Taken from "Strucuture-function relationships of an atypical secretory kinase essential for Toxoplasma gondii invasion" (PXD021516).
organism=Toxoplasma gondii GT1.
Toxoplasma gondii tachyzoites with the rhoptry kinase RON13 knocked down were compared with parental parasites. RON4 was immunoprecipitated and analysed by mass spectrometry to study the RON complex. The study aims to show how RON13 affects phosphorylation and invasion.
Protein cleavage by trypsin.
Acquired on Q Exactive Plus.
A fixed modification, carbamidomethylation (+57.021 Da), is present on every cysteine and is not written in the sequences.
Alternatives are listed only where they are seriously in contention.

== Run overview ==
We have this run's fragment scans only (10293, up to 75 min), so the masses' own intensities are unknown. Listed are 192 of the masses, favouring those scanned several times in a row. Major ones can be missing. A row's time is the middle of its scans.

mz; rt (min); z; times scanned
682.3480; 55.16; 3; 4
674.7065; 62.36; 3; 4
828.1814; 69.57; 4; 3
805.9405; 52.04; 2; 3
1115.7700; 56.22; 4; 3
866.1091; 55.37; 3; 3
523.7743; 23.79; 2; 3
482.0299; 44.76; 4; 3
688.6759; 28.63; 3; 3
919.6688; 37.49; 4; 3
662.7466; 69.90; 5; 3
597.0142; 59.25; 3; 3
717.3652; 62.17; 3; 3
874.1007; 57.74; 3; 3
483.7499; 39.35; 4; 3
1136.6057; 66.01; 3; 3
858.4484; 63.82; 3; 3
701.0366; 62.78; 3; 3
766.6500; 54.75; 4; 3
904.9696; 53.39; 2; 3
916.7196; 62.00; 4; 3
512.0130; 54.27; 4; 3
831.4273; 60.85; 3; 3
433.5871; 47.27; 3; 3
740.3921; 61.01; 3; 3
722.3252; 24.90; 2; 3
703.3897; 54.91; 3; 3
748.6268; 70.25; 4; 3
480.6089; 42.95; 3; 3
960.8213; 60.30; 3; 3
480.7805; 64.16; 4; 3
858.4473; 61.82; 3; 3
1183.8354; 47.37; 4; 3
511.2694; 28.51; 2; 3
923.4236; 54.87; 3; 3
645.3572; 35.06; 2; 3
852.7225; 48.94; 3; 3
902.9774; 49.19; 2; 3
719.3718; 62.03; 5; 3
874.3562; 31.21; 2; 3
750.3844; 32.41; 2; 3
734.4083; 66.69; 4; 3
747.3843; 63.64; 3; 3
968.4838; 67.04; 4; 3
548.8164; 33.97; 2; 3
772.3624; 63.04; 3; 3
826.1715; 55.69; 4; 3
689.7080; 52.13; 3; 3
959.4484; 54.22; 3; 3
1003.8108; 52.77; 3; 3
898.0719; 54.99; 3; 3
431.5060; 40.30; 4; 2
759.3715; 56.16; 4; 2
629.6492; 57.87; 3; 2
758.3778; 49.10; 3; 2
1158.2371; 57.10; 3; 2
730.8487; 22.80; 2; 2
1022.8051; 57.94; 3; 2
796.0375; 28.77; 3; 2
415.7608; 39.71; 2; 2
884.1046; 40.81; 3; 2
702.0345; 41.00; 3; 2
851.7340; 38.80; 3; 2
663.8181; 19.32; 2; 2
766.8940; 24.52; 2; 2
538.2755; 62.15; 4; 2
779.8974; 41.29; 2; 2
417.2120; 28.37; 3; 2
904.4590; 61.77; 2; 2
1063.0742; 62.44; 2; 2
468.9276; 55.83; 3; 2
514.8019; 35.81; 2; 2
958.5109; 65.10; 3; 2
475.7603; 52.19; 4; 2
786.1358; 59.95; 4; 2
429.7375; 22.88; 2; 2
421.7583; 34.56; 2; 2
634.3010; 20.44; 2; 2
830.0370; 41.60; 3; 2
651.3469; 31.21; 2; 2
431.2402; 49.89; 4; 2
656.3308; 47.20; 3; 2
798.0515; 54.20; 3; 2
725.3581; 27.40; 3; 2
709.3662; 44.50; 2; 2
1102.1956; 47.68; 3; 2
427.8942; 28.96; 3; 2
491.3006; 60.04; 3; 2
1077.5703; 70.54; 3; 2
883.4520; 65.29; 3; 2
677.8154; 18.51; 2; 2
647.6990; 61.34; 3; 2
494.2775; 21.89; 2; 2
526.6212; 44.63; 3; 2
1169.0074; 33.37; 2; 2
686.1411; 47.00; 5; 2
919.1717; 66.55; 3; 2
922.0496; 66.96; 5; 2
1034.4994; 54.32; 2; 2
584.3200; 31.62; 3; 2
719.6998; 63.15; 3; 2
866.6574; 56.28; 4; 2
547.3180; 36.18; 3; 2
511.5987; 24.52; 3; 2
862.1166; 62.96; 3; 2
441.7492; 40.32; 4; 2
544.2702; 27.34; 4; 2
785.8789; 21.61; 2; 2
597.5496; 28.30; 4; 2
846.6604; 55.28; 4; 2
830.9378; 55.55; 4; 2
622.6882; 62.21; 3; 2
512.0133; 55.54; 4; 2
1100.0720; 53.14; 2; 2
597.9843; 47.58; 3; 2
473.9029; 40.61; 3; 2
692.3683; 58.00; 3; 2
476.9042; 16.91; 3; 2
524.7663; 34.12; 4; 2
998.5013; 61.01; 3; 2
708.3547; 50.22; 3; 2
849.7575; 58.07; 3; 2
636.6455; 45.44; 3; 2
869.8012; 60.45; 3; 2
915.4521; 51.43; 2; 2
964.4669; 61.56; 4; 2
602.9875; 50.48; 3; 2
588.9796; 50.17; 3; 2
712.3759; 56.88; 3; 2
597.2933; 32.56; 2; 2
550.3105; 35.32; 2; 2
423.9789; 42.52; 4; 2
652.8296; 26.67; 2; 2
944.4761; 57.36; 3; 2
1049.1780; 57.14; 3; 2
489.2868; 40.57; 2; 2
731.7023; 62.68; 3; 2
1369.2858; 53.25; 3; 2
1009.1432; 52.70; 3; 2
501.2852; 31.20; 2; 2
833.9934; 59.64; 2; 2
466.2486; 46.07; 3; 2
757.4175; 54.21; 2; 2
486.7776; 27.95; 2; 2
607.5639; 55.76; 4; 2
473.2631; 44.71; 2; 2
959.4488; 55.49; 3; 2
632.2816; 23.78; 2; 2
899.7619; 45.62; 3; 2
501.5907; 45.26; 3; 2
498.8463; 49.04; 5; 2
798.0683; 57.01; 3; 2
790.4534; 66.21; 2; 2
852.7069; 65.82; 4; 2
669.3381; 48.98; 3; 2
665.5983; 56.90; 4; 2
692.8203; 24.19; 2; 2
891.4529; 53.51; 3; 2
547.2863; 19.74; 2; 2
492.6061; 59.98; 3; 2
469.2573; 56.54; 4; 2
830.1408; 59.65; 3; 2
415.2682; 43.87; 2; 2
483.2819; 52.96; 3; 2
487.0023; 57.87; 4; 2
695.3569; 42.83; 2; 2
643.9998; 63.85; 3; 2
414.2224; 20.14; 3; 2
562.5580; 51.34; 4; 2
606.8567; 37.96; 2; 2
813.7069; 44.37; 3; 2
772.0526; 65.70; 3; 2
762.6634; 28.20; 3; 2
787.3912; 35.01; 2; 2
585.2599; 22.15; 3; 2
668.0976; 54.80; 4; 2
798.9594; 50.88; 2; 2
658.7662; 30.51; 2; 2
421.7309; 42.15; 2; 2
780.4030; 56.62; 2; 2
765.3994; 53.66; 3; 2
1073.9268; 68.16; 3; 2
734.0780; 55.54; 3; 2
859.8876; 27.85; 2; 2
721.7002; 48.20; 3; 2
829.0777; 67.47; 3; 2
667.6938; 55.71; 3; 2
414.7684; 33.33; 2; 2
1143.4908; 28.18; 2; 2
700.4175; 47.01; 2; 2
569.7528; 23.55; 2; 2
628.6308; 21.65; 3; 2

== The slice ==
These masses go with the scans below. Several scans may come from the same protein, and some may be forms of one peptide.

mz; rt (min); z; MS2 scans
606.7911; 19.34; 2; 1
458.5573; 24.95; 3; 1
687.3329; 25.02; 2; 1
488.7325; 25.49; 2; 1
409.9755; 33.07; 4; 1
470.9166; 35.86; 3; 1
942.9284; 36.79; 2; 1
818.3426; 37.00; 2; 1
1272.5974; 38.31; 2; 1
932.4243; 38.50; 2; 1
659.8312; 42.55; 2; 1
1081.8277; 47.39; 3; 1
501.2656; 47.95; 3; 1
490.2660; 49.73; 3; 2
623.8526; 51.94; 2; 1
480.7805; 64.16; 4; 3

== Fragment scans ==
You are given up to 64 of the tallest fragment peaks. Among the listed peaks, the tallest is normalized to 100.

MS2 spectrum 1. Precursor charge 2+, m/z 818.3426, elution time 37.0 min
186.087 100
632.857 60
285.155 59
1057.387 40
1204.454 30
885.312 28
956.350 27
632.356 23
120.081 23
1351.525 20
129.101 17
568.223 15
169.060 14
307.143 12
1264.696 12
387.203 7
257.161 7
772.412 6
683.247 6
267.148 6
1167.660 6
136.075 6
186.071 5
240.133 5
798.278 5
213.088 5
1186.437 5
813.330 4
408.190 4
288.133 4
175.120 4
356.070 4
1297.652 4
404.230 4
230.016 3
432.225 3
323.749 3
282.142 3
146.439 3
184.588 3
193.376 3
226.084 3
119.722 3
Identified fragments:
- y2+, 307.143
- y3+, 408.190
- y4+, 568.223
- y5+, 683.247
- y6+, 798.278
- y7+, 885.312
- y8+, 956.350
- y9+, 1057.387
- y10+, 1204.454
- y11+, 1351.525
- b2+, 186.087
- b3+, 285.155
- b4+, 432.225
- y1-H2O+, 129.101
- y10-H2O+, 1186.437
- b2-NH3+, 169.060
- b3-H2O+, 267.148
- a3+, 257.161
- a4+, 404.230
- imm F, 120.081
Proposed sequence: ANVFFTASDDCTCK (0.99)

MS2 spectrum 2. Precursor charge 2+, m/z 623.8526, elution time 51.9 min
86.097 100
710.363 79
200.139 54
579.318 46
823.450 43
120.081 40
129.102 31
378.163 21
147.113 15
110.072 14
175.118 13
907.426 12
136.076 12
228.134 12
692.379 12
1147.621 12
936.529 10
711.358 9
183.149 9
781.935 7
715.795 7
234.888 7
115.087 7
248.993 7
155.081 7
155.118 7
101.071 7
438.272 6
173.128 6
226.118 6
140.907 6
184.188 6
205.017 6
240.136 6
Identified fragments:
- y1+, 175.118
- y5+, 579.318
- y6+, 710.363
- y7+, 823.450
- y8+, 936.529
- y11+, 1147.621
- a2+, 129.102
- int GP, 155.081
- imm L/I, 86.097
- imm F, 120.081
Proposed sequence: VGGPLLMFAVSR (0.99)

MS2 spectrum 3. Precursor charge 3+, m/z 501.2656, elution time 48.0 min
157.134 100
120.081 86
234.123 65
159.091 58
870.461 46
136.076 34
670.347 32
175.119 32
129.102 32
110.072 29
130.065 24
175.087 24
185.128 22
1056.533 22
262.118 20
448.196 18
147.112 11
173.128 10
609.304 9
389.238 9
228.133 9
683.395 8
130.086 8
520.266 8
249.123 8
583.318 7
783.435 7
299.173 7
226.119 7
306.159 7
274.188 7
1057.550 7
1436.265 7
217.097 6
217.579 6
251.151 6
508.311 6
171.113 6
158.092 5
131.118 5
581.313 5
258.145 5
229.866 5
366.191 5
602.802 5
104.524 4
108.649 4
Identified fragments:
- y1+, 147.112
- y3+, 389.238
- y5+, 583.318
- y6+, 670.347
- y7+, 783.435
- y8+, 870.461
- y9+, 1056.533
- b2+, 185.128
- b3+, 299.173
- y1-H2O+, 129.102
- y1-NH3+, 130.086
- y2-H2O+, 258.145
- y9-NH3++, 520.266
- a2+, 157.134
- int LN, 228.133
- int NF-CO, 234.123
- int HL, 251.151
- int NF, 262.118
- int NFW, 448.196
- imm H, 110.072
- imm F, 120.081
- imm W, 159.091
Proposed sequence: ALNFWSISGHLEK (0.99)

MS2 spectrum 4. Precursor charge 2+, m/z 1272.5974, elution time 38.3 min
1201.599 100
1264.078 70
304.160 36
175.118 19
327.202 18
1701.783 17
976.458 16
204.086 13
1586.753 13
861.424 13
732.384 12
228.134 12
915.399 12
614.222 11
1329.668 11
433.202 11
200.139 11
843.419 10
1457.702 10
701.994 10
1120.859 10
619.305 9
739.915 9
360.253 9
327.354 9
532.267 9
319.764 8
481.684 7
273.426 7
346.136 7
Identified fragments:
- y1+, 175.118
- y2+, 304.160
- y3+, 433.202
- y4+, 532.267
- y5+, 619.305
- y6+, 732.384
- y7+, 861.424
- y8+, 976.458
- y10+, 1201.599
- y11+, 1329.668
- y12+, 1457.702
- y13+, 1586.753
- y14+, 1701.783
- b2+, 228.134
- b3+, 327.202
- a2+, 200.139
- p-NH3++, 1264.078
Proposed sequence: NLVENCLDEQQPKDELSVEER (0.99)

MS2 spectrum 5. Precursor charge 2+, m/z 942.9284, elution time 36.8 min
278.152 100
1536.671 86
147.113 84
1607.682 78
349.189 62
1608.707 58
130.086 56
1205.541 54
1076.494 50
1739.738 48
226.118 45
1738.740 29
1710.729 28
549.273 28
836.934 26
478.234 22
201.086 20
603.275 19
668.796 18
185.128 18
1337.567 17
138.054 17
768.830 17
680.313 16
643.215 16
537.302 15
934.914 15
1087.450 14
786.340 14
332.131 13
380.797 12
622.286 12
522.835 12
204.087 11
Identified fragments:
- y1+, 147.113
- y2+, 278.152
- y3+, 349.189
- y4+, 478.234
- y5+, 549.273
- y6+, 680.313
- y9+, 1087.450
- y10++, 622.286
- y13++, 786.340
- b2+, 185.128
- b9+, 1076.494
- b10+, 1205.541
- b10++, 603.275
- b11++, 668.796
- b13+, 1536.671
- b13++, 768.830
- b14+, 1607.682
- b15+, 1738.740
- y1-NH3+, 130.086
- int AE, 201.086
- b15+ isotope, 1739.738
Proposed sequence: LAEQAERYDEMAEAMK (0.99)

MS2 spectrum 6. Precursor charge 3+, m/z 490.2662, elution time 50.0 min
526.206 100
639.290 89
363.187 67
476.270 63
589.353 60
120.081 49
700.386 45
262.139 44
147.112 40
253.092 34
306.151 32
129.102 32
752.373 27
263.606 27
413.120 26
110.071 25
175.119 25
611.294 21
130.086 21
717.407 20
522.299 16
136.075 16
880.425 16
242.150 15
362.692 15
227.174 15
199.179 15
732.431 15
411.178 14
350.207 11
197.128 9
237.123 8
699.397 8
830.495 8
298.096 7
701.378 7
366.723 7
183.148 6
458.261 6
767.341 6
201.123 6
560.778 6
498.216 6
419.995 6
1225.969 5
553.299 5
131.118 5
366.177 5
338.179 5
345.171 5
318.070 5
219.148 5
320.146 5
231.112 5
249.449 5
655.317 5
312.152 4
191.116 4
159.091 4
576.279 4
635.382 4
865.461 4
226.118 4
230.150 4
Identified fragments:
- y1+, 147.112
- y2+, 262.139
- y3+, 363.187
- y4+, 476.270
- y5+, 589.353
- y6+, 717.407
- y7+, 830.495
- b3+, 411.178
- b4+, 526.206
- b4++, 263.606
- b5+, 639.290
- b5++, 320.146
- b6+, 752.373
- b7+, 880.425
- y1-H2O+, 129.102
- y1-NH3+, 130.086
- y3-H2O+, 345.171
- y4-H2O+, 458.261
- y6-H2O+, 699.397
- y6-NH3+, 700.386
- y6-H2O++, 350.207
- a5+, 611.294
- int IL-CO, 199.179
- int IL, 227.174
- int LQ, 242.150
- int HD, 253.092
- int CH, 298.096
- int HDI, 366.177
- int CHD, 413.120
- imm H, 110.071
Proposed sequence: ICHDILQLLTDK (0.99)

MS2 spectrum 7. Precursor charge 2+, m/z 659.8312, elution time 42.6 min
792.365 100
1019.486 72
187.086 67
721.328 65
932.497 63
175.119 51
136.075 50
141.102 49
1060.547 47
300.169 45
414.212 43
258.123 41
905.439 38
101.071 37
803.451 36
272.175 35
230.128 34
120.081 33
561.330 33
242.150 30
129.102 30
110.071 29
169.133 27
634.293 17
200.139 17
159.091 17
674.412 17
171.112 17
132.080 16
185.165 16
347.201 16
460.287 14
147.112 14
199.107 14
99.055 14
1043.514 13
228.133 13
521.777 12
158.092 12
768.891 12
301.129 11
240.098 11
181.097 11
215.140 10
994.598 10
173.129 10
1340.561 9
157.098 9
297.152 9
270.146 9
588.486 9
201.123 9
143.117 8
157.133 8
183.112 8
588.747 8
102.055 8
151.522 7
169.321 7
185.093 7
Identified fragments:
- y1+, 175.119
- y5+, 634.293
- y6+, 721.328
- y7+, 792.365
- y8+, 905.439
- y9+, 1019.486
- b2+, 300.169
- b3+, 414.212
- y1-NH3+, 158.092
- a2+, 272.175
- imm E, 102.055
- imm W, 159.091
Proposed sequence: LWNIASGECLR (0.99)

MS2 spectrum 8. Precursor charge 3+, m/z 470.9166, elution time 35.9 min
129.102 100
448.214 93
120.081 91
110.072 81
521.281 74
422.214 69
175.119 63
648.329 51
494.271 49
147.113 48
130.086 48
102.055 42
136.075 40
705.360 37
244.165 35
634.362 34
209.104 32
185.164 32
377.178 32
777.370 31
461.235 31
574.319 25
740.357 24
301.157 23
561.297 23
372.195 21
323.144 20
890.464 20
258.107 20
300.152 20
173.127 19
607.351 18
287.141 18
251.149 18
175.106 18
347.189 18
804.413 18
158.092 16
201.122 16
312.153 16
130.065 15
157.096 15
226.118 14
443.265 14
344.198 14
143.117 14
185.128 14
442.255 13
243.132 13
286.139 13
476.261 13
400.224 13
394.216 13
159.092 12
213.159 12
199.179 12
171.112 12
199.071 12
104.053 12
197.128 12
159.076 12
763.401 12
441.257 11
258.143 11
Identified fragments:
- y1+, 175.119
- y3+, 377.178
- y4+, 448.214
- y5+, 561.297
- y6+, 648.329
- y7+, 777.370
- y8+, 890.464
- b2+, 209.104
- b3+, 323.144
- b4+, 422.214
- b5+, 521.281
- b6+, 634.362
- b7+, 763.401
- y1-NH3+, 158.092
- a4+, 394.216
- imm E, 102.055
- imm H, 110.072
Proposed sequence: HANVVLESLASDR (0.99)
Further peaks fit a co-eluting peptide: DKLHLVMINAEK, 3+, precursor 470.93. Ions: y1+ 147.113, y3+ 347.189, y4+ 461.235, b4+ 494.271, y5+ 574.319, b5+ 607.351, y6+ 705.360

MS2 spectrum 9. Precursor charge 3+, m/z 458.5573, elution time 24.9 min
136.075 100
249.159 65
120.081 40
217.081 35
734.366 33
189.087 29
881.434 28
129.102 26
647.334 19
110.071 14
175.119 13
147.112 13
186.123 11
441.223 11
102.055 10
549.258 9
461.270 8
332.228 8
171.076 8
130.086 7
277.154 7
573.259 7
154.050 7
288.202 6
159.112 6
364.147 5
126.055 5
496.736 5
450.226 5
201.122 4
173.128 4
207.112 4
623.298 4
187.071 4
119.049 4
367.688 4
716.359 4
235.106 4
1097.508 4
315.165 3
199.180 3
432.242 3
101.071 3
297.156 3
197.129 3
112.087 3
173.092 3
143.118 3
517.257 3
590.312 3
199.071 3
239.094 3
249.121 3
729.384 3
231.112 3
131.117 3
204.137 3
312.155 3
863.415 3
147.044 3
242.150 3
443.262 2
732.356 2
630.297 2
Identified fragments:
- y1+, 147.112
- y3+, 332.228
- y4+, 461.270
- y5+, 590.312
- y6+, 647.334
- y7+, 734.366
- y7++, 367.688
- y8+, 881.434
- y8++, 441.223
- y10+, 1097.508
- y10++, 549.258
- b2+, 277.154
- y1-H2O+, 129.102
- y1-NH3+, 130.086
- y4-H2O+, 443.262
- y6-H2O++, 315.165
- y7-H2O+, 716.359
- y8-H2O+, 863.415
- y9-H2O++, 496.736
- a2+, 249.159
- int IS-CO, 173.128
- int GK, 186.123
- int GE, 187.071
- int SE-CO, 189.087
- int SE-H2O, 199.071
- int IS, 201.122
- int FS-CO, 207.112
- int SE, 217.081
- int FS, 235.106
- int SEF, 364.147
- imm E, 102.055
- imm F, 120.081
- imm Y, 136.075
Proposed sequence: YISEFSGEEGKK (0.99)

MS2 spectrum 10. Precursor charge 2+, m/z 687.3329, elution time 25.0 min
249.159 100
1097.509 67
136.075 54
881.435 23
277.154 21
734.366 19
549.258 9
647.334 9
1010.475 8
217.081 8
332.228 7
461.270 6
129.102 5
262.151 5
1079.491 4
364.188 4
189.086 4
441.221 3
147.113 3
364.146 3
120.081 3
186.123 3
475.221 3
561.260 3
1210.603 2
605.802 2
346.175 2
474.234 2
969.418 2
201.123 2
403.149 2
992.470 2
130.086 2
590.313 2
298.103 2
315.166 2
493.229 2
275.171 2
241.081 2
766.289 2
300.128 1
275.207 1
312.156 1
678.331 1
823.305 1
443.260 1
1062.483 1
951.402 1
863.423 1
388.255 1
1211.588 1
The same neutral mass as scan 9, in a different charge state and at about the same time. Recurring here: that scan's y4+, y5+, y6+, y7+, y8+, y8++, y10+ and y10++.
Identified fragments:
- y1+, 147.113
- y2+, 275.207
- y3+, 332.228
- y4+, 461.270
- y5+, 590.313
- y6+, 647.334
- y7+, 734.366
- y8+, 881.435
- y8++, 441.221
- y9+, 1010.475
- y10+, 1097.509
- y10++, 549.258
- y11+, 1210.603
- y11++, 605.802
- b2+, 277.154
- b3+, 364.188
- b4+, 493.229
- y1-H2O+, 129.102
- y1-NH3+, 130.086
- y4-H2O+, 443.260
- y6-H2O++, 315.166
- y8-H2O+, 863.423
- y9-H2O+, 992.470
- y10-H2O+, 1079.491
- b3-H2O+, 346.175
- b4-H2O+, 475.221
- a2+, 249.159
- p-H2O++, 678.331
- int GK, 186.123
- int SE-CO, 189.086
- int IS, 201.123
- int SE, 217.081
- imm F, 120.081
- imm Y, 136.075
Proposed sequence: YISEFSGEEGKK (0.99)

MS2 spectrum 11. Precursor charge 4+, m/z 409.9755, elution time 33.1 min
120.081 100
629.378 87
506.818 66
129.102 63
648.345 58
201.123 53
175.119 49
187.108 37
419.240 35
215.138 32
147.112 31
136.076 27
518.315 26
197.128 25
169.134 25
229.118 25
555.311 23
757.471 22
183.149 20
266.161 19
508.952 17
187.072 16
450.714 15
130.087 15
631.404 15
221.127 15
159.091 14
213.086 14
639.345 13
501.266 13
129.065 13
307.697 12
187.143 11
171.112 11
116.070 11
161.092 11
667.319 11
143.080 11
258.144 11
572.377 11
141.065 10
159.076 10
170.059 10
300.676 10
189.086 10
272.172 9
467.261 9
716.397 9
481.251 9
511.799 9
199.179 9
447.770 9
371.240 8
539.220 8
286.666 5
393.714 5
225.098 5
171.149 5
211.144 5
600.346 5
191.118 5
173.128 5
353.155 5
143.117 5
Identified fragments:
- y1+, 175.119
- y3+, 419.240
- y5+, 629.378
- y6+, 757.471
- y7++, 447.770
- y9++, 511.799
- y10++, 555.311
- y12++, 648.345
- b2+, 229.118
- y12-H2O++, 639.345
- a2+, 201.123
- int SGAH, 353.155
- imm F, 120.081
Proposed sequence: VEIGESGAHKPLPFR (0.99)

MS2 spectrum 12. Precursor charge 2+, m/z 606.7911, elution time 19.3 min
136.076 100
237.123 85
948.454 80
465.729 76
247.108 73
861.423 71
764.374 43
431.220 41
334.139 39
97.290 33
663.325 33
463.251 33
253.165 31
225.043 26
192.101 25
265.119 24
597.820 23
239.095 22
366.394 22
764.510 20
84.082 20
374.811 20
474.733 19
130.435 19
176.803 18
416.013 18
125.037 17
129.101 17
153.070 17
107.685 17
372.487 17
Identified fragments:
- y5+, 463.251
- y7+, 663.325
- y8+, 764.374
- y9+, 861.423
- y9++, 431.220
- y10+, 948.454
- y10++, 474.733
- b2+, 265.119
- y1-H2O+, 129.101
- y10-H2O++, 465.729
- b2-H2O+, 247.108
- b3-H2O+, 334.139
- a2+, 237.123
- imm K-NH3, 84.082
- imm Y, 136.076
Proposed sequence: YTSPTAETGTGK (0.90)

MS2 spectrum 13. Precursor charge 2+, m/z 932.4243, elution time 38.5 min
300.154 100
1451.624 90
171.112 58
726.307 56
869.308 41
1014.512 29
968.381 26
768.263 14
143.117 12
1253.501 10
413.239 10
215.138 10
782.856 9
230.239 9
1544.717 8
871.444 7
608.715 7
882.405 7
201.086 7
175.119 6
Identified fragments:
- y6+, 768.263
- y7+, 869.308
- y8+, 968.381
- y11+, 1253.501
- y13+, 1451.624
- y13++, 726.307
- y14++, 782.856
- b2+, 171.112
- b3+, 300.154
- b4+, 413.239
- a2+, 143.117
- int AE, 201.086
Proposed sequence: VAELPTGDIVTCCEDGK (0.90)

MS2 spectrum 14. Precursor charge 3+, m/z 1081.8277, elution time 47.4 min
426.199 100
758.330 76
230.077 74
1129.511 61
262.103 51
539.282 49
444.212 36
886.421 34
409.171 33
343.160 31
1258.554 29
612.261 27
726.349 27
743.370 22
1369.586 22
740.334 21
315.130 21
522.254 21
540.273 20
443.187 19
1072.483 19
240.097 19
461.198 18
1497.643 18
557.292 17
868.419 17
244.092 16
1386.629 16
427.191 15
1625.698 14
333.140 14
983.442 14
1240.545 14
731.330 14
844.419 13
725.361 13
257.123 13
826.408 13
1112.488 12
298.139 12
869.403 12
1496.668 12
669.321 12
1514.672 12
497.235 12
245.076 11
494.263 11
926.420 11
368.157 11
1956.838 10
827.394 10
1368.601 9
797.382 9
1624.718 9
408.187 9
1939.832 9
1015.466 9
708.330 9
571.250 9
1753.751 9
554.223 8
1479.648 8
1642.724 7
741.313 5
Identified fragments:
- y2+, 262.103
- y3+, 333.140
- y4+, 461.198
- y7+, 758.330
- y8+, 886.421
- y9+, 1015.466
- y10+, 1072.483
- y11+, 1129.511
- y12+, 1258.554
- y14+, 1514.672
- y15+, 1642.724
- y18+, 1956.838
- b2+, 230.077
- b3+, 343.160
- b4+, 444.212
- b5+, 557.292
- b6+, 743.370
- b7+, 844.419
- y2-H2O+, 244.092
- y2-NH3+, 245.076
- y3-H2O+, 315.130
- y4-H2O+, 443.187
- y8-H2O+, 868.419
- y8-NH3+, 869.403
- y11-NH3+, 1112.488
- y12-H2O+, 1240.545
- y13-H2O+, 1368.601
- y13-NH3+, 1369.586
- y14-H2O+, 1496.668
- y14-NH3+, 1497.643
- y15-H2O+, 1624.718
- y15-NH3+, 1625.698
- y16-NH3+, 1753.751
- y18-NH3+, 1939.832
- b4-H2O+, 426.199
- b5-H2O+, 539.282
- b6-H2O+, 725.361
- b6-NH3+, 726.349
- b7-H2O+, 826.408
- b7-NH3+, 827.394
- int QQ, 257.123
- int PAE, 298.139
- int PAEQA, 497.235
- int PAEQAD, 612.261
Proposed sequence: DNLTLWTSDLQADQQQQEGGEKPAEQADQ (0.99)

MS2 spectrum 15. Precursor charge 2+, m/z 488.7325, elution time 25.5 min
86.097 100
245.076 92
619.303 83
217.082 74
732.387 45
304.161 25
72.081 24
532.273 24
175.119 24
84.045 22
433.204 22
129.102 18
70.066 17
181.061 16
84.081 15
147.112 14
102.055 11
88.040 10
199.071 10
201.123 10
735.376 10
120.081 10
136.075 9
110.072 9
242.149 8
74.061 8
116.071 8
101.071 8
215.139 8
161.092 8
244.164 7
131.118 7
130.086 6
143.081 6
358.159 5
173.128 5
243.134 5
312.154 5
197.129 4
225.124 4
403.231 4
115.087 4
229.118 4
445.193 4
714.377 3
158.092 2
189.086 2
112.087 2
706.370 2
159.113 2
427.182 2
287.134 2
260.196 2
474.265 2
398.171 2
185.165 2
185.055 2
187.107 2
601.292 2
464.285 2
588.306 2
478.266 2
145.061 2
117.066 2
Against scan 4, this peptide measures about 1567.73 Da lighter. Recurring here: scan 4's y1+, y2+, y3+, y4+, y5+ and y6+.
Identified fragments:
- y1+, 175.119
- y2+, 304.161
- y3+, 433.204
- y4+, 532.273
- y5+, 619.303
- y6+, 732.387
- b2+, 245.076
- b3+, 358.159
- b4+, 445.193
- y1-NH3+, 158.092
- y2-NH3+, 287.134
- y5-H2O+, 601.292
- y6-H2O+, 714.377
- b4-H2O+, 427.182
- a1+, 88.040
- a2+, 217.082
- int SV-CO, 159.113
- int LS-CO, 173.128
- int SV, 187.107
- int LS, 201.123
- int EL-CO, 215.139
- int EL-H2O, 225.124
- int VE, 229.118
- int EL, 243.134
- imm V, 72.081
- imm E-H2O, 84.045
- imm L/I, 86.097
- imm E, 102.055
- imm R-NH3, 112.087
Proposed sequence: DELSVEER (0.99)

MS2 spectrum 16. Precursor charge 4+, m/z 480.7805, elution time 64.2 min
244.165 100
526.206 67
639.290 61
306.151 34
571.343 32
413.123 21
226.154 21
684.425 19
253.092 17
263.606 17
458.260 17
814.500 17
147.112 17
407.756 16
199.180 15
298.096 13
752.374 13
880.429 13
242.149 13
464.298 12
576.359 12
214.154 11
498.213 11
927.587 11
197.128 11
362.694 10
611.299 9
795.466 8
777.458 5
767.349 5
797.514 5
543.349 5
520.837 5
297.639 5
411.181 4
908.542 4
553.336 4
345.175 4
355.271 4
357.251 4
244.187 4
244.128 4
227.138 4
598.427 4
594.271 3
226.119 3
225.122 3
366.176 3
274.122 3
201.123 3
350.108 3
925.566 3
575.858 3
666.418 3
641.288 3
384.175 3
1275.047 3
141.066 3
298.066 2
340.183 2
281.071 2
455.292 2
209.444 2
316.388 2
Compared with scan 6, this peptide measures about 451.32 Da heavier. Recurring here: that scan's b3+, b4+, b4++, b5+, b6+, b7+ and y1+. Moved by the same mass: that scan's y3+ to 814.500 (y7+ here), y4+ to 927.587 (y8+ here).
Identified fragments:
- y1+, 147.112
- y2+, 244.165
- y3+, 357.251
- y5+, 598.427
- y7+, 814.500
- y7++, 407.756
- y8+, 927.587
- y8++, 464.298
- y9++, 520.837
- b2+, 274.122
- b3+, 411.181
- b4+, 526.206
- b4++, 263.606
- b5+, 639.290
- b6+, 752.374
- b7+, 880.429
- y2-H2O+, 226.154
- y2-NH3+, 227.138
- y8-H2O++, 455.292
- y10-H2O++, 575.858
- y10-NH3++, 576.359
- a4+, 498.213
- a5+, 611.299
- int LQ-CO, 214.154
- int LQ, 242.149
- int DK, 244.128
- int HD, 253.092
- int CH, 298.096
- int TDK, 345.175
- int KLI, 355.271
- int HDI, 366.176
- int CHD, 413.123
- int LTDK, 458.260
Proposed sequence: ICHDILQLLTDKLIPK (0.99)

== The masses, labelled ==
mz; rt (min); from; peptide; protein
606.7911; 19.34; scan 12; YTSPTAETGTGK; Glutathione S-transferase, N-terminal domain-containing protein (S7V075)
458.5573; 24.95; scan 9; YISEFSGEEGKK; 14-3-3 protein (A0A125YLJ3)
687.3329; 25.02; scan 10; YISEFSGEEGKK; 14-3-3 protein (A0A125YLJ3)
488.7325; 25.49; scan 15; DELSVEER; 14-3-3 protein (A0A125YLJ3)
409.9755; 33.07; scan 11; VEIGESGAHKPLPFR; PUL domain-containing protein (S7UQ70)
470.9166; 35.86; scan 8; HANVVLESLASDR; PUL domain-containing protein (S7UQ70)
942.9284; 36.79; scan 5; LAEQAERYDEMAEAMK; 14-3-3 protein (A0A125YLJ3)
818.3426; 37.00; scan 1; ANVFFTASDDCTCK; PUL domain-containing protein (S7UQ70)
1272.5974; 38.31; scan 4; NLVENCLDEQQPKDELSVEER; 14-3-3 protein (A0A125YLJ3)
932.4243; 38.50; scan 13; VAELPTGDIVTCCEDGK; PUL domain-containing protein (S7UQ70)
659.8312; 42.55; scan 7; LWNIASGECLR; PUL domain-containing protein (S7UQ70)
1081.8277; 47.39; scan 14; DNLTLWTSDLQADQQQQEGGEKPAEQADQ; 14-3-3 protein (A0A125YLJ3)
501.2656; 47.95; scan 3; ALNFWSISGHLEK; PUL domain-containing protein (S7UQ70)
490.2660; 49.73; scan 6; ICHDILQLLTDK; 14-3-3 protein (A0A125YLJ3)
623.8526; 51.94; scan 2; VGGPLLMFAVSR; Glutathione S-transferase, N-terminal domain-containing protein (S7V075)
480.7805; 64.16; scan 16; ICHDILQLLTDKLIPK; 14-3-3 protein (A0A125YLJ3)

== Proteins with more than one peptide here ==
- Scans 1, 3, 7, 8, 11 and 13: 6 peptides of PUL domain-containing protein (TGGT1_288210, S7UQ70). These scans cover residues 157-167, 195-207, 281-294, 323-339, 453-467 and 692-704 of its 818 residues.
- Scans 2 and 12: 2 peptides of Glutathione S-transferase, N-terminal domain-containing protein (TGGT1_249630, S7V075). These scans cover residues 193-204 and 258-269 of its 323 residues.
- Scans 4, 5, 6, 9, 10, 14, 15 and 16: 7 peptides of 14-3-3 protein (TGGT1_263090, A0A125YLJ3). These scans cover residues 75-111, 165-180, 200-211 and 295-323 of its 323 residues.